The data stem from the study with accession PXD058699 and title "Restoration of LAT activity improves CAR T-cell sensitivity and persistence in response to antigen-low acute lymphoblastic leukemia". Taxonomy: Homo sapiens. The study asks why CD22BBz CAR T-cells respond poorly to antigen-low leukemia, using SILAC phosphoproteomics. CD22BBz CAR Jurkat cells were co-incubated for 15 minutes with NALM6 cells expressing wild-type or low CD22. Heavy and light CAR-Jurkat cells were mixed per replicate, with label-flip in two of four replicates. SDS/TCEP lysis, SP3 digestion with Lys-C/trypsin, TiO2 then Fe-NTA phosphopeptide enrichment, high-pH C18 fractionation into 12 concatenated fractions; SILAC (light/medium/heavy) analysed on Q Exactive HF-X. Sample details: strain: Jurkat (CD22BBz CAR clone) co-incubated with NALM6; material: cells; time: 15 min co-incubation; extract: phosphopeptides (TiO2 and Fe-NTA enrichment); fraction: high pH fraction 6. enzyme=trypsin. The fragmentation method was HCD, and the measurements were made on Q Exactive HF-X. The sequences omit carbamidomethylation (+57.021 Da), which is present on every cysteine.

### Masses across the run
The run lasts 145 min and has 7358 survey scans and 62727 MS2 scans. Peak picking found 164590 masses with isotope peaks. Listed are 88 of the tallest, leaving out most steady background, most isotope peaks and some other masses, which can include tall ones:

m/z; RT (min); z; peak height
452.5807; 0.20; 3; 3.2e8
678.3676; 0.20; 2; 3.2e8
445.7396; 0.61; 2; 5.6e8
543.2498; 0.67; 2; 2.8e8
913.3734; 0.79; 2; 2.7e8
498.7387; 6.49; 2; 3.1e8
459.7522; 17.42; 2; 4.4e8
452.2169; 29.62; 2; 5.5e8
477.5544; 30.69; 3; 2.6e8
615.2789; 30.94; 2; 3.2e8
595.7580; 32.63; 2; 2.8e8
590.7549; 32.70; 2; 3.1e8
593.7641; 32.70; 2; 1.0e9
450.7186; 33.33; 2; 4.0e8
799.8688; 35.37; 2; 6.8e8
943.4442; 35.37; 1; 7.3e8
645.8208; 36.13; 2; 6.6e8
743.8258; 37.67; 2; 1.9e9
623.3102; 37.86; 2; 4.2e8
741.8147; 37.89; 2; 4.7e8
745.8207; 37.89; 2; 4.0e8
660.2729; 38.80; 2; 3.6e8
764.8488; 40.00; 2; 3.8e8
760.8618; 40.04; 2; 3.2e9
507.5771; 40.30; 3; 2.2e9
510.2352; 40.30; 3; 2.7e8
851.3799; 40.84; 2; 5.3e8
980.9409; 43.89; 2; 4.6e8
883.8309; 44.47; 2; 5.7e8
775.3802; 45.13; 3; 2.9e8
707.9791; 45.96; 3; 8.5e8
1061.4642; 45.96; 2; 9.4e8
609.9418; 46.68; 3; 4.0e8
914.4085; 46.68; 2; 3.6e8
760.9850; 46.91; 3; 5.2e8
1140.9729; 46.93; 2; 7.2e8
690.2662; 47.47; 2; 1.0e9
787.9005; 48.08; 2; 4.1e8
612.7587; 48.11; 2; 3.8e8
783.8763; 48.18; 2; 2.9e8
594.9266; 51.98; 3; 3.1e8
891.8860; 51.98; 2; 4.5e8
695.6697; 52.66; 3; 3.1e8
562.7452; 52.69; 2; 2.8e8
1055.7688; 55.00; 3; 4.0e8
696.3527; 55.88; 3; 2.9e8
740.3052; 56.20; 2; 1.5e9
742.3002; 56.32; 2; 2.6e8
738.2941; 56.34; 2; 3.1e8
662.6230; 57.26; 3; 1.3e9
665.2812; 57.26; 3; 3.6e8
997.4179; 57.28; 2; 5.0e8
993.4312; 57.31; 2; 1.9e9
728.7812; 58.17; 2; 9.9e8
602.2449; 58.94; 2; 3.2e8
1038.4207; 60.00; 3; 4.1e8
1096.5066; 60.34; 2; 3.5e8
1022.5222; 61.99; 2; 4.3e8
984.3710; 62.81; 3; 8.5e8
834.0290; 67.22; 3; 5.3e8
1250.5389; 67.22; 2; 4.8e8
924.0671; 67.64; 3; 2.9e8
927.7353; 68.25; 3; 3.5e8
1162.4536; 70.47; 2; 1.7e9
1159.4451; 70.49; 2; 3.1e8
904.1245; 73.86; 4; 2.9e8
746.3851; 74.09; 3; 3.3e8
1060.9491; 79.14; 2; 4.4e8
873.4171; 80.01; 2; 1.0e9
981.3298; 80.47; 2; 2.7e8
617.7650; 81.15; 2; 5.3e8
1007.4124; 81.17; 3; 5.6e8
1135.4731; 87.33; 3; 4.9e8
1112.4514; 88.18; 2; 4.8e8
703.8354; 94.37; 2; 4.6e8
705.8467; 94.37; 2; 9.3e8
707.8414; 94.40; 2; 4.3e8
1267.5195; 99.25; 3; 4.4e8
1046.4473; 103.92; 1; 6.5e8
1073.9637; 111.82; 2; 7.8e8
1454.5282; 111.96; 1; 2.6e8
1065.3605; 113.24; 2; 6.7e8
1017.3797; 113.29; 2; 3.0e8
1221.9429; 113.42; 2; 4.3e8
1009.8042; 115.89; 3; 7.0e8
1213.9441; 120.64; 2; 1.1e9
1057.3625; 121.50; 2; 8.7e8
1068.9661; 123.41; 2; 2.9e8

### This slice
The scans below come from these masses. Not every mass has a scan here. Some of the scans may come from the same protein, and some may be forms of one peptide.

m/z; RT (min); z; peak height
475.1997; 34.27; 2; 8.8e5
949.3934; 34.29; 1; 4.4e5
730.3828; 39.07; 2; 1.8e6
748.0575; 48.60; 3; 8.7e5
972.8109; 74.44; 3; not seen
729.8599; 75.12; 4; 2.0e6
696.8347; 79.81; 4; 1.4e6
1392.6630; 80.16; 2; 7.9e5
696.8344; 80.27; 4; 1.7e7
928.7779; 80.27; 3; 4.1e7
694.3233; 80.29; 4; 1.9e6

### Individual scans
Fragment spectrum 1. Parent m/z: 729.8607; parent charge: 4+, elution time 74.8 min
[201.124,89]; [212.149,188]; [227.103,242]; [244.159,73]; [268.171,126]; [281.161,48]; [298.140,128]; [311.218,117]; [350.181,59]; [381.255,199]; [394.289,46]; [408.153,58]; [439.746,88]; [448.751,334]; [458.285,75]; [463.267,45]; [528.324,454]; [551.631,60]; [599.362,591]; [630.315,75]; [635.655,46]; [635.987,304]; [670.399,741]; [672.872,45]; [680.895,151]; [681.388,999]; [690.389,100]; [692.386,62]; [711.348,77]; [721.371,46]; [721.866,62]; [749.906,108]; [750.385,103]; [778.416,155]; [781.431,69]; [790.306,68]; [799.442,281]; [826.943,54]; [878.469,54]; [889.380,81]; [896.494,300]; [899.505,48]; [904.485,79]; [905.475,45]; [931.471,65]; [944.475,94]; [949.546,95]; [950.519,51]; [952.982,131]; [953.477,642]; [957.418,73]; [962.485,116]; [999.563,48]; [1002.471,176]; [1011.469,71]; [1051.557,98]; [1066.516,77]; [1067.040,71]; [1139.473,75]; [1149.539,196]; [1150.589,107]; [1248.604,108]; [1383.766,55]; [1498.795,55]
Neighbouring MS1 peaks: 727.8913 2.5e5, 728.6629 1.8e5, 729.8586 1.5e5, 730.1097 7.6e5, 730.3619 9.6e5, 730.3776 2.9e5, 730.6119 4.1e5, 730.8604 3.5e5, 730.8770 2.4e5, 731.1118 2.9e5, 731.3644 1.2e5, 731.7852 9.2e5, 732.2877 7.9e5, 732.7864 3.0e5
What each peak is: {"y6": 670.399, "y5": 599.362, "y4": 528.324, "y8^2": 448.751, "y8": 896.494, "y7": 799.442, "internal-PE": 227.103, "y3": 381.255, "b18-NH3^2": 1002.471, "internal-PEA": 298.140, "y2": 268.171, "b8": 949.546, "internal-LS": 201.124, "y8-H2O^2": 439.746, "b2-H2O": 244.159, "y7-H2O": 781.431, "b12^2": 692.386, "b12": 1383.766, "b3": 394.289}
Rank 1: K(+4)EK(+4)PELSEPSHLNGPS(ph)SDPEAAFLSR(+6)
Conf.: weak, 45%
Next best: K(+4)EK(+4)PELSEPSHLNGPSS(ph)DPEAAFLSR(+6), very weak, 35%; K(+4)EK(+4)PELSEPS(ph)HLNGPSSDPEAAFLSR(+6), very weak, 5%

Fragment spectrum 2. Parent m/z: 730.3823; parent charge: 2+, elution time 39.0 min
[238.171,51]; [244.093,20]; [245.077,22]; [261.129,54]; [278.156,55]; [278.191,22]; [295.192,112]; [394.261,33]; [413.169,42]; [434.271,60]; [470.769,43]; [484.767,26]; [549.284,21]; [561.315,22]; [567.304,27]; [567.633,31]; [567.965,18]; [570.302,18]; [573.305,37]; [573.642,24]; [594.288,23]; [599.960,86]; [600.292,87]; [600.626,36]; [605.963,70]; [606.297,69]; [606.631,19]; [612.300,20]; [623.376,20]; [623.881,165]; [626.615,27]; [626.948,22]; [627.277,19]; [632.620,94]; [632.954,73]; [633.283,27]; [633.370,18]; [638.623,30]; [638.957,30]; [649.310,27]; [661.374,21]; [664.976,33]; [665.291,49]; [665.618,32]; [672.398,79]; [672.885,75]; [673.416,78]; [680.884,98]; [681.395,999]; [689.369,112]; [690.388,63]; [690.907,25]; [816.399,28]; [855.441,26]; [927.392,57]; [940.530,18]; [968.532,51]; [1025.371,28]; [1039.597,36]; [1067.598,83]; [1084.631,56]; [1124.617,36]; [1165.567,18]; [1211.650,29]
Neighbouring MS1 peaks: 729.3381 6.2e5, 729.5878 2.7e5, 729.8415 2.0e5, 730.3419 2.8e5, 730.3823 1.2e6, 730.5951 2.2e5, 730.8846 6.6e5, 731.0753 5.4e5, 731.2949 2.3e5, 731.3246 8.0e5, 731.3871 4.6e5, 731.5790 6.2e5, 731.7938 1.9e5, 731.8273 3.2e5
What each peak is: {"p-H3PO4^2": 681.395, "y12-H3PO4^2": 623.881, "y3": 295.192, "b6": 689.369, "b10-H3PO4": 1067.598, "y7-H3PO4": 673.416, "y11-H3PO4": 1084.631, "b2": 278.156, "b2-NH3": 261.129, "b9-H3PO4": 968.532, "y2": 238.171, "b11-H3PO4": 1124.617, "y4": 394.261, "b12-H3PO4": 1211.650, "b9-H3PO4^2": 484.767, "b8-H3PO4": 855.441, "b5": 561.315, "a6": 661.374, "b10": 1165.567}
Rank 1: DR(+6)PVSQPS(ph)LVGSK(+4)
Conf.: very strong, 99%

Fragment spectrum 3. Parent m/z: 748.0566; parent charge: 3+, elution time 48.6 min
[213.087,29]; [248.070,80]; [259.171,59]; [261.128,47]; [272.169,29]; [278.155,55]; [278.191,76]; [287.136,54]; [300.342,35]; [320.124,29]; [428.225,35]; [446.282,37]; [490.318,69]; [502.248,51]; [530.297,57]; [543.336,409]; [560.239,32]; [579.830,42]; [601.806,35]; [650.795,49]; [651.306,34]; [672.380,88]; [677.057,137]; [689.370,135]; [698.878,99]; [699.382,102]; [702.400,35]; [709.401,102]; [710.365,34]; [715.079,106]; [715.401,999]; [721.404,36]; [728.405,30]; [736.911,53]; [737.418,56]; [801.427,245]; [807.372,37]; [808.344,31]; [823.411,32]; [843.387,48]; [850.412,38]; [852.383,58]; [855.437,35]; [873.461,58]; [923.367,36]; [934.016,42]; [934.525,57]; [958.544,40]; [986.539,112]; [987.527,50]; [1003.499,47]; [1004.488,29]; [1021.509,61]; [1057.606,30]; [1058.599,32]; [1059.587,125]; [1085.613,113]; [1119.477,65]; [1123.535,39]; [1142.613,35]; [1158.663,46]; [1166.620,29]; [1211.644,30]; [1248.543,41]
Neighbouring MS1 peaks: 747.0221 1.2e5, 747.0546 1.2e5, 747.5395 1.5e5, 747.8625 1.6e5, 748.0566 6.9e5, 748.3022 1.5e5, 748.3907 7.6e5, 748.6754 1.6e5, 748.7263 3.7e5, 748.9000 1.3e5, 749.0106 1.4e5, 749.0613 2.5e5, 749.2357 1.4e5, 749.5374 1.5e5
What each peak is: {"p-H3PO4^3": 715.401, "y5": 543.336, "y7": 801.427, "b6": 689.370, "y10-H3PO4": 1059.587, "b10": 1085.613, "b9": 986.539, "y6": 672.380, "b8": 873.461, "y10-H3PO4^2": 530.297, "y18-H3PO4^2+i": 934.525, "b14-H3PO4^2+i": 737.418, "b2": 278.155, "b14-H3PO4^2": 736.911, "b2-NH3": 261.128, "y11-H3PO4": 1158.663, "y11-H3PO4^2": 579.830, "y18-H3PO4^2": 934.016, "a9": 958.544, "b15^2": 850.412, "y4": 446.282, "b8-H2O^2": 428.225, "b11": 1142.613, "b8-H2O": 855.437, "b12-H3PO4": 1211.644, "a10": 1057.606, "y14-H3PO4^2": 728.405, "y5^2": 272.169}
Rank 1: DR(+6)PVSQPSLVGS(ph)K(+4)EEPPPAR(+6)
Conf.: very strong, 99%

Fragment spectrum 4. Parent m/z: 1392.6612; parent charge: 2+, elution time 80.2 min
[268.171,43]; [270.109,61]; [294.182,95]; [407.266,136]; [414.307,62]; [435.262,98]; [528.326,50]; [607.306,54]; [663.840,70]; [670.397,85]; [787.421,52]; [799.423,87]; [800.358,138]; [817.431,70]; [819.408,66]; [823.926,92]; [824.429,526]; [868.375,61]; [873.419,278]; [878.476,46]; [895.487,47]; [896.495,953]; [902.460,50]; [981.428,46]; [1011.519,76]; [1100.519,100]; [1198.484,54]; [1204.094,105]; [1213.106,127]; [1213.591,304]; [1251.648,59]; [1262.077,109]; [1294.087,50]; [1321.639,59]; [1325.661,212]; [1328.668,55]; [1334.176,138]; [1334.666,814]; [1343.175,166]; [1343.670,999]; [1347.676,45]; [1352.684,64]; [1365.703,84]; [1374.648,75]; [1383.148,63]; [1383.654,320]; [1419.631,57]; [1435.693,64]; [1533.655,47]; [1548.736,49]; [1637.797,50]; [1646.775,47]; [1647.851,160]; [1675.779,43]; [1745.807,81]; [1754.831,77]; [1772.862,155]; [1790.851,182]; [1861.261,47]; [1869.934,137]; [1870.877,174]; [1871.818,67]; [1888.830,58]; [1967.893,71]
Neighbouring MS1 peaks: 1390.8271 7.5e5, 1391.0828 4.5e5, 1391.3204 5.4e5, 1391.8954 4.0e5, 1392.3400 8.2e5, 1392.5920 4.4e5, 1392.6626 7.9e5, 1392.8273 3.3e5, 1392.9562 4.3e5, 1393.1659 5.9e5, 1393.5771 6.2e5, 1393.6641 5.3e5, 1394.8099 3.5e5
What each peak is: {"p-H3PO4^2": 1343.670, "y8": 896.495, "p-H2O^2": 1383.654, "b17-H3PO4": 1790.851, "y17": 1870.877, "y17-H3PO4": 1772.862, "y18-H3PO4": 1869.934, "y23-H3PO4^2": 1213.106, "y23^2": 1262.077, "b7-H2O": 799.423, "y6": 670.397, "b12": 1365.703, "y9": 1011.519, "y18": 1967.893, "b7": 817.431, "b17-NH3": 1871.818, "y14-H3PO4": 1435.693, "y13-H3PO4": 1321.639, "b11": 1251.648, "b17": 1888.830, "y13": 1419.631, "b24-NH3^2": 1294.087, "y4": 528.326, "y15": 1646.775, "y14": 1533.655, "y8-H2O": 878.476, "b12-H2O": 1347.676, "y2": 268.171}
Rank 1: EK(+4)PELSEPSHLNGPS(ph)SDPEAAFLSR(+6)
Conf.: weak, 50%
Next best: EK(+4)PELSEPSHLNGPSS(ph)DPEAAFLSR(+6), weak, 40%

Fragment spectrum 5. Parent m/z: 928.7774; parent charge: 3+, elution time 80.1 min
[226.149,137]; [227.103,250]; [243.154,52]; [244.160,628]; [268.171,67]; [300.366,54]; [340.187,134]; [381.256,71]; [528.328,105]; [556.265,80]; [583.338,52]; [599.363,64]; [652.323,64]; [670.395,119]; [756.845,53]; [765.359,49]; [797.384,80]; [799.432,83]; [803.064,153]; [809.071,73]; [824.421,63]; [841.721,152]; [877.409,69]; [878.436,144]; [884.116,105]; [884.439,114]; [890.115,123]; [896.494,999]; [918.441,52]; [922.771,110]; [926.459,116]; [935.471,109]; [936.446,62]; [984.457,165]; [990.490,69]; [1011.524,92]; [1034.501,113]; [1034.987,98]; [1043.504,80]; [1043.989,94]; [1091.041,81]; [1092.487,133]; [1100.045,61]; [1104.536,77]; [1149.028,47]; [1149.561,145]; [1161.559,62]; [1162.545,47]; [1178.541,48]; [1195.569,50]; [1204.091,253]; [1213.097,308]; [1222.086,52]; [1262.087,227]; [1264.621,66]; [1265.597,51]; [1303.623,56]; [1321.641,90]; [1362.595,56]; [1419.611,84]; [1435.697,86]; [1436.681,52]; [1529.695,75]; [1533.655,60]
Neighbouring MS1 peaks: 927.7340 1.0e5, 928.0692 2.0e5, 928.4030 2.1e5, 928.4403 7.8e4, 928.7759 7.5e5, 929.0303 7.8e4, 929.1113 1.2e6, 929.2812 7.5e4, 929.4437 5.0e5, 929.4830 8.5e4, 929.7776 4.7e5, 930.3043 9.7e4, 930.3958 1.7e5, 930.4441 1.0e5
What each peak is: {"y8": 896.494, "b2-H2O": 244.160, "y23-H3PO4^2": 1213.097, "internal-PE": 227.103, "y23^2": 1262.087, "y18^2": 984.457, "y23^3": 841.721, "internal-PEL": 340.187, "y20^2": 1092.487, "y6": 670.395, "p-H2O^3": 922.771, "y18-H3PO4^2": 935.471, "y4": 528.328, "y9": 1011.524, "y13-H3PO4": 1321.641, "y14-H3PO4": 1435.697, "y13": 1419.611, "y7": 799.432, "y20-H3PO4^2": 1043.504, "internal-PELSE": 556.265, "y3": 381.256, "y2": 268.171, "y12-H3PO4": 1264.621, "y5": 599.363, "y21-H3PO4^2": 1100.045, "y14": 1533.655, "y12": 1362.595, "b5-H2O": 583.338, "y10": 1178.541, "y21^2": 1149.028}
Rank 1: EK(+4)PELSEPSHLNGPSS(ph)DPEAAFLSR(+6)
Conf.: weak, 60%
Next best: EK(+4)PELSEPSHLNGPS(ph)SDPEAAFLSR(+6), weak, 40%

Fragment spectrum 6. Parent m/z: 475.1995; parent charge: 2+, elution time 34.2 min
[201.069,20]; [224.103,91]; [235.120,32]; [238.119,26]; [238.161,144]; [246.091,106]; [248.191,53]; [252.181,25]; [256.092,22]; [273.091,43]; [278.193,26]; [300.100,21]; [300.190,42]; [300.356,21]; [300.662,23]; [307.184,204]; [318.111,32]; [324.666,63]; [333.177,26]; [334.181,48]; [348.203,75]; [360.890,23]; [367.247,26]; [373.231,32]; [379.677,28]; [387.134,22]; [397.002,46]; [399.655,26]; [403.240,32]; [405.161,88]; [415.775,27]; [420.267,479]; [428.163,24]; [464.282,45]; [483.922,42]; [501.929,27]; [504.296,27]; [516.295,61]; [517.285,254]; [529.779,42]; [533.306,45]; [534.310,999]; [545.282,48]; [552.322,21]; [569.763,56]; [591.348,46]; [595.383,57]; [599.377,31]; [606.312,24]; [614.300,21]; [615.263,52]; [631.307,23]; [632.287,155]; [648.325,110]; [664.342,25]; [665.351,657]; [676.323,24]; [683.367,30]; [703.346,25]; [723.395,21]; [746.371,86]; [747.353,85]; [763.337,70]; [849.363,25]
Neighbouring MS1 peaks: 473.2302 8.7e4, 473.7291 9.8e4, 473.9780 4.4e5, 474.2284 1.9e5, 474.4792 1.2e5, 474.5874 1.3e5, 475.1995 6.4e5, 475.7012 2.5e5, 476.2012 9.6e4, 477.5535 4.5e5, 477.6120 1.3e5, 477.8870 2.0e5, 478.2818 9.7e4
What each peak is: {"y5-H3PO4": 534.310, "y6-H3PO4": 665.351, "y4-H3PO4": 420.267, "y3-H3PO4": 307.184, "y5": 632.287, "y2": 238.161, "internal-MN": 246.091, "y3": 405.161, "y6": 763.337, "y5-NH3": 615.263, "b3": 318.111, "y6-H3PO4^2": 333.177, "b3-H2O": 300.100}
Rank 1: DAMNLS(ph)GR(+6)
Conf.: very strong, 99%

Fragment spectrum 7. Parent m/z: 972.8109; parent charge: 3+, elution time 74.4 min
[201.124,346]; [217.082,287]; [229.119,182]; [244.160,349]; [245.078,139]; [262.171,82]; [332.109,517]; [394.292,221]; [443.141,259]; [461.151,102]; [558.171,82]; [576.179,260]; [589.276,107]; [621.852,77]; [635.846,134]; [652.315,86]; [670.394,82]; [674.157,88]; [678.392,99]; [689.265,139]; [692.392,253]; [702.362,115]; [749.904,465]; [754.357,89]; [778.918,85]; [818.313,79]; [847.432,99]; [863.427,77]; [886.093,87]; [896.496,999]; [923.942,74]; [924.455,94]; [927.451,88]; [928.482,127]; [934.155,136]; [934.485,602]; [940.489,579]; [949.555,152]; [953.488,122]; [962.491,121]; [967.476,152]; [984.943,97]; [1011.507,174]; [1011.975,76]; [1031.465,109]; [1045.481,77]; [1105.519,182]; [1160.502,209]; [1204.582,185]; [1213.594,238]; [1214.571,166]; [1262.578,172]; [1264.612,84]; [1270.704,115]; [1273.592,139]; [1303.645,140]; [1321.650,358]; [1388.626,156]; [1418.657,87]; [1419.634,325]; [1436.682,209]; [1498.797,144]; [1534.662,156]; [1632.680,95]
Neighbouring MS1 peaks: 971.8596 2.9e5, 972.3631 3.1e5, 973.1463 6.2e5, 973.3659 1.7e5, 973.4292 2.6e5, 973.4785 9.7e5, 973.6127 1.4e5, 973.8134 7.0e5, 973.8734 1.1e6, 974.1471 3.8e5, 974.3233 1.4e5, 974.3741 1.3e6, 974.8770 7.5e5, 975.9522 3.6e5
What each peak is: {"y8": 896.496, "y13-H3PO4": 1321.650, "b2-H2O": 244.160, "y13": 1419.634, "b12^2": 692.392, "b3": 394.292, "y10-H2O": 1160.502, "y9": 1011.507, "b8": 949.555, "b11^2": 635.846, "b11": 1270.704, "y12-H3PO4": 1264.612, "y6": 670.394, "b2": 262.171}
Rank 1: K(+4)EK(+4)PELSEPSHLNGPSS(ph)DPEAAFLSR(+6)
Conf.: weak, 55%
Next best: K(+4)EK(+4)PELSEPSHLNGPS(ph)SDPEAAFLSR(+6), very weak, 30%

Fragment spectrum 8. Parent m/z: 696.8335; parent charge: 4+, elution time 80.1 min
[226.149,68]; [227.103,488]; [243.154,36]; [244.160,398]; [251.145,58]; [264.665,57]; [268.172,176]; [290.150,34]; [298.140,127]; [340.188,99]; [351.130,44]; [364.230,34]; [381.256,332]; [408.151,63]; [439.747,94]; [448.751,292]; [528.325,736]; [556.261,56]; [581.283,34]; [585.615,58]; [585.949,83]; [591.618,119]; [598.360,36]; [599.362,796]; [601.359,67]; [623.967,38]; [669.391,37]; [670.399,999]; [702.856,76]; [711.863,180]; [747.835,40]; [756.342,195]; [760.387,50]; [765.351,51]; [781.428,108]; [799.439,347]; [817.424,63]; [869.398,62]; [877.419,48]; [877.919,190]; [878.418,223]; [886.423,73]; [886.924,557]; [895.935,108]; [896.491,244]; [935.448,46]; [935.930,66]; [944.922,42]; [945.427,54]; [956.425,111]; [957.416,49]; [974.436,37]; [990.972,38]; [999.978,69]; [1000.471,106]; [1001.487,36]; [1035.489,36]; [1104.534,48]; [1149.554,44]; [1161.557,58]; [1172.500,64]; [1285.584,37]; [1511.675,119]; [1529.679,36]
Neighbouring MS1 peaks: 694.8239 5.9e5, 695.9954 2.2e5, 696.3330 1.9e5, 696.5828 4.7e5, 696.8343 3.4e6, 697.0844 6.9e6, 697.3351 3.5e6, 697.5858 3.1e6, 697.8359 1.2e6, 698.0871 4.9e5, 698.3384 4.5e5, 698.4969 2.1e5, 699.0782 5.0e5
What each peak is: {"y6": 670.399, "y5": 599.362, "y4": 528.325, "internal-PE": 227.103, "b2-H2O": 244.160, "y7": 799.439, "y3": 381.256, "y8^2": 448.751, "y8": 896.491, "b13^2": 711.863, "y2": 268.172, "internal-PEA": 298.140, "b17-H3PO4^2": 895.935, "y7-H2O": 781.428, "y19-H3PO4^2+i": 1000.471, "internal-PEL": 340.188, "y8-H2O^2": 439.747, "b13-H2O^2": 702.856, "y19-H3PO4^2": 999.978, "y17^2": 935.930, "b7": 817.424, "y2-NH3": 251.145, "y4^2": 264.665, "internal-PELSE": 556.261, "b17^2+i": 945.427, "b14^2": 760.387, "b17^2": 944.922, "y3-NH3": 364.230, "internal-AAF": 290.150}
Rank 1: EK(+4)PELSEPSHLNGPS(ph)SDPEAAFLSR(+6)
Conf.: weak, 55%
Next best: EK(+4)PELSEPSHLNGPSS(ph)DPEAAFLSR(+6), very weak, 35%; EK(+4)PELSEPS(ph)HLNGPSSDPEAAFLSR(+6), very weak, 10%

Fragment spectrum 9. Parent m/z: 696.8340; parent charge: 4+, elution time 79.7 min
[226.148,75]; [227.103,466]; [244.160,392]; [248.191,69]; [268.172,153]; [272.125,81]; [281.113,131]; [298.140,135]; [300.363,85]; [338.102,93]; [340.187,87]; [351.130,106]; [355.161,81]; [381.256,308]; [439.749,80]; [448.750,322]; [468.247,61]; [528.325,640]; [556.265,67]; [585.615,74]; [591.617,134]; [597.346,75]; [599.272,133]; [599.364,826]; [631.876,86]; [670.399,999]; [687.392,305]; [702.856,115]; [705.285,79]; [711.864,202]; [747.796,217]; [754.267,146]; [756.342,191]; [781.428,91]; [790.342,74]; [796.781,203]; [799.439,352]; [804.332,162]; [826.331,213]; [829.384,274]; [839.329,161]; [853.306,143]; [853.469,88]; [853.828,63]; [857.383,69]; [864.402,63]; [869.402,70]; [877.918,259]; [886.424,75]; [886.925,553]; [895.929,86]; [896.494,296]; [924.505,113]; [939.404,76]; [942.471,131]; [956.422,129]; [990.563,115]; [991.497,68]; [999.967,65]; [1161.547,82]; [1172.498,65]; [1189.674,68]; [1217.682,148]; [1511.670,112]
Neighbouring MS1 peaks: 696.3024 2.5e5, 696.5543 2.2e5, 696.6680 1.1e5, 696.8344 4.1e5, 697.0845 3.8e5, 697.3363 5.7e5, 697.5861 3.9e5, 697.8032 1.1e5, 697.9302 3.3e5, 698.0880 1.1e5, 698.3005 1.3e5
What each peak is: {"y6": 670.399, "y5": 599.364, "y4": 528.325, "internal-PE": 227.103, "b2-H2O": 244.160, "y7": 799.439, "y8^2": 448.750, "y3": 381.256, "y8": 896.494, "y2": 268.172, "internal-PEA": 298.140, "b13-H3PO4^2": 702.856, "y7-H2O": 781.428, "internal-PEL": 340.187, "b17-H3PO4^2": 895.929, "internal-PSS": 272.125, "y8-H2O^2": 439.749, "internal-PELSE": 556.265}
Rank 1: EK(+4)PELSEPS(ph)HLNGPSSDPEAAFLSR(+6)
Conf.: very weak, 30%
Next best: EK(+4)PELS(ph)EPSHLNGPSSDPEAAFLSR(+6), very weak, 30%; EK(+4)PELSEPSHLNGPS(ph)SDPEAAFLSR(+6), very weak, 15%; EK(+4)PELSEPSHLNGPSS(ph)DPEAAFLSR(+6), very weak, 10%

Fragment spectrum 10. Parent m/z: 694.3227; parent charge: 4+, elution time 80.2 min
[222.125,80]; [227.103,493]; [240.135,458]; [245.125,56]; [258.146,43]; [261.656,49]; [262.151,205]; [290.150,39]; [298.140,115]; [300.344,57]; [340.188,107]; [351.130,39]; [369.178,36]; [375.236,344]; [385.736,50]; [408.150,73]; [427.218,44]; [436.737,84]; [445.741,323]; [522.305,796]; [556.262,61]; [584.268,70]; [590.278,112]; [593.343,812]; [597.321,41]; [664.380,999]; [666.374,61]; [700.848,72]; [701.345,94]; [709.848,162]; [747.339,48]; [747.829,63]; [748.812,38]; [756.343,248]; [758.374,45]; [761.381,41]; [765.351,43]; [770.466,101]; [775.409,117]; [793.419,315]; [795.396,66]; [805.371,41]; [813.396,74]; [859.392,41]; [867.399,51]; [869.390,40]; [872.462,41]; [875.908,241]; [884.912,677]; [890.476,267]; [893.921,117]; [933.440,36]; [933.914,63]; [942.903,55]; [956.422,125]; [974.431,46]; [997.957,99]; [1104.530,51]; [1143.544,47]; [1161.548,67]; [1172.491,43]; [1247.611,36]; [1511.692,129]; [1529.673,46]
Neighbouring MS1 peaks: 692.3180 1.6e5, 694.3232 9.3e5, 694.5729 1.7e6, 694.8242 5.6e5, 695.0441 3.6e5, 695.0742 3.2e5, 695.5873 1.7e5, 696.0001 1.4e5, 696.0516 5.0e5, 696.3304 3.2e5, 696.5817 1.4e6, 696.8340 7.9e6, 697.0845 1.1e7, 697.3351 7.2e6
What each peak is: {"y6": 664.380, "y5": 593.343, "y4": 522.305, "internal-PE": 227.103, "b2-H2O": 240.135, "y3": 375.236, "y8^2": 445.741, "y7": 793.419, "y8": 890.476, "y2": 262.151, "b13^2": 709.848, "y7-H2O": 775.409, "b17-H3PO4^2": 893.921, "internal-PEA": 298.140, "internal-PEL": 340.188, "b13-NH3^2": 701.345, "y8-H2O^2": 436.737, "b7": 813.396, "b13-H2O^2": 700.848, "y11-H3PO4": 1161.548, "b7-H2O": 795.396, "b17-H2O^2": 933.914, "internal-PELSE": 556.262, "y2-NH3": 245.125, "b17^2": 942.903, "b24^3": 867.399, "y4^2": 261.656, "b14^2": 758.374, "internal-PELS": 427.218, "y10": 1172.491, "b2": 258.146, "y8-H2O": 872.462, "b5": 597.321, "internal-AAF": 290.150, "internal-PEAA": 369.178, "b11": 1247.611}
Rank 1: EKPELSEPSHLNGPSS(ph)DPEAAFLSR
Conf.: weak, 50%
Next best: EKPELSEPSHLNGPS(ph)SDPEAAFLSR, weak, 40%

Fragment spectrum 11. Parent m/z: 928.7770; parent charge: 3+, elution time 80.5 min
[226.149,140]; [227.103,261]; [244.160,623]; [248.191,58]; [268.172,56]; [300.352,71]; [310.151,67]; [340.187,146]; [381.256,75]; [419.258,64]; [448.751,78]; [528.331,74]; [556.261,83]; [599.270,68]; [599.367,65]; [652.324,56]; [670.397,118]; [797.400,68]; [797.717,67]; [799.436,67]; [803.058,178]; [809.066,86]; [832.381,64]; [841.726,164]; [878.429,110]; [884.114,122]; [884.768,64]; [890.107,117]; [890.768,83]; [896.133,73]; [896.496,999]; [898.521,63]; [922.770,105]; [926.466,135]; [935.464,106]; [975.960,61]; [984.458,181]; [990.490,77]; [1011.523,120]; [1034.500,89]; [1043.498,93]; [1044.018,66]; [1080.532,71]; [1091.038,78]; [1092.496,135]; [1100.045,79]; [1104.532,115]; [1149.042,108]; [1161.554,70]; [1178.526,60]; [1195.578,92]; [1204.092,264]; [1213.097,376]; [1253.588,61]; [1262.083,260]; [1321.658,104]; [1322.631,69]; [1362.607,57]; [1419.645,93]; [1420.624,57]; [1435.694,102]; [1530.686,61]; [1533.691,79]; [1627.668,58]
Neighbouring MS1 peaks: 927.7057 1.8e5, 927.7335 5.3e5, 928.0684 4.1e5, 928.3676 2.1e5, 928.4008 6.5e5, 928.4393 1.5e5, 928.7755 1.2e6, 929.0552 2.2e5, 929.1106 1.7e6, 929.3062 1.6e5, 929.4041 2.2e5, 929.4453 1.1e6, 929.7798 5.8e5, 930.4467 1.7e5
What each peak is: {"y8": 896.496, "b2-H2O": 244.160, "y23-H3PO4^2": 1213.097, "internal-PE": 227.103, "y23^2": 1262.083, "y18^2": 984.458, "y23^3": 841.726, "internal-PEL": 340.187, "y20^2": 1092.496, "y9": 1011.523, "y6": 670.397, "y21^2": 1149.042, "y18-H3PO4^2": 935.464, "p-H2O^3": 922.770, "y13-H3PO4": 1321.658, "y14-H3PO4": 1435.694, "y13": 1419.645, "y20-H3PO4^2": 1043.498, "internal-PELSE": 556.261, "y21-H3PO4^2": 1100.045, "y14": 1533.691, "y8^2": 448.751, "y3": 381.256, "y4": 528.331, "p-H3PO4^3": 896.133, "y10-H3PO4": 1080.532, "y7": 799.436, "y5": 599.367, "b24-H3PO4^2": 1253.588, "y10": 1178.526, "y12": 1362.607, "y2": 268.172}
Rank 1: EK(+4)PELSEPSHLNGPSS(ph)DPEAAFLSR(+6)
Conf.: strong, 90%
Next best: EK(+4)PELSEPSHLNGPS(ph)SDPEAAFLSR(+6), very weak, 10%

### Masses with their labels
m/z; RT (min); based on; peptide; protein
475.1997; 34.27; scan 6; DAMNLS(ph)GR(+6); WNK1
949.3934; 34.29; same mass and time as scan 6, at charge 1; DAMNLS(ph)GR(+6); WNK1
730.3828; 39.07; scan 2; DR(+6)PVSQPS(ph)LVGSK(+4); WNK1
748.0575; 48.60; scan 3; DR(+6)PVSQPSLVGS(ph)K(+4)EEPPPAR(+6); WNK1
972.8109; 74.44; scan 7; K(+4)EK(+4)PELSEPSHLNGPSS(ph)DPEAAFLSR(+6) (site uncertain); WNK1
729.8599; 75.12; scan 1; K(+4)EK(+4)PELSEPSHLNGPS(ph)SDPEAAFLSR(+6) (site uncertain); WNK1
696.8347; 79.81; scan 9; EK(+4)PELSEPS(ph)HLNGPSSDPEAAFLSR(+6) (site uncertain); WNK1
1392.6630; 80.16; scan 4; EK(+4)PELSEPSHLNGPS(ph)SDPEAAFLSR(+6) (site uncertain); WNK1
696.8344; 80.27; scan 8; EK(+4)PELSEPSHLNGPS(ph)SDPEAAFLSR(+6) (site uncertain); WNK1
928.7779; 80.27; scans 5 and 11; EK(+4)PELSEPSHLNGPSS(ph)DPEAAFLSR(+6) (site uncertain); WNK1
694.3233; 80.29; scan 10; EKPELSEPSHLNGPSS(ph)DPEAAFLSR (site uncertain); WNK1

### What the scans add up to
- Scans 1, 2, 3, 4, 5, 6, 7, 8, 9, 10 and 11: 5 peptides of Serine/threonine-protein kinase WNK1 (WNK1, Q9H4A3). These scans cover residues 163-182, 1996-2021 and 2260-2267 of its 2382 residues.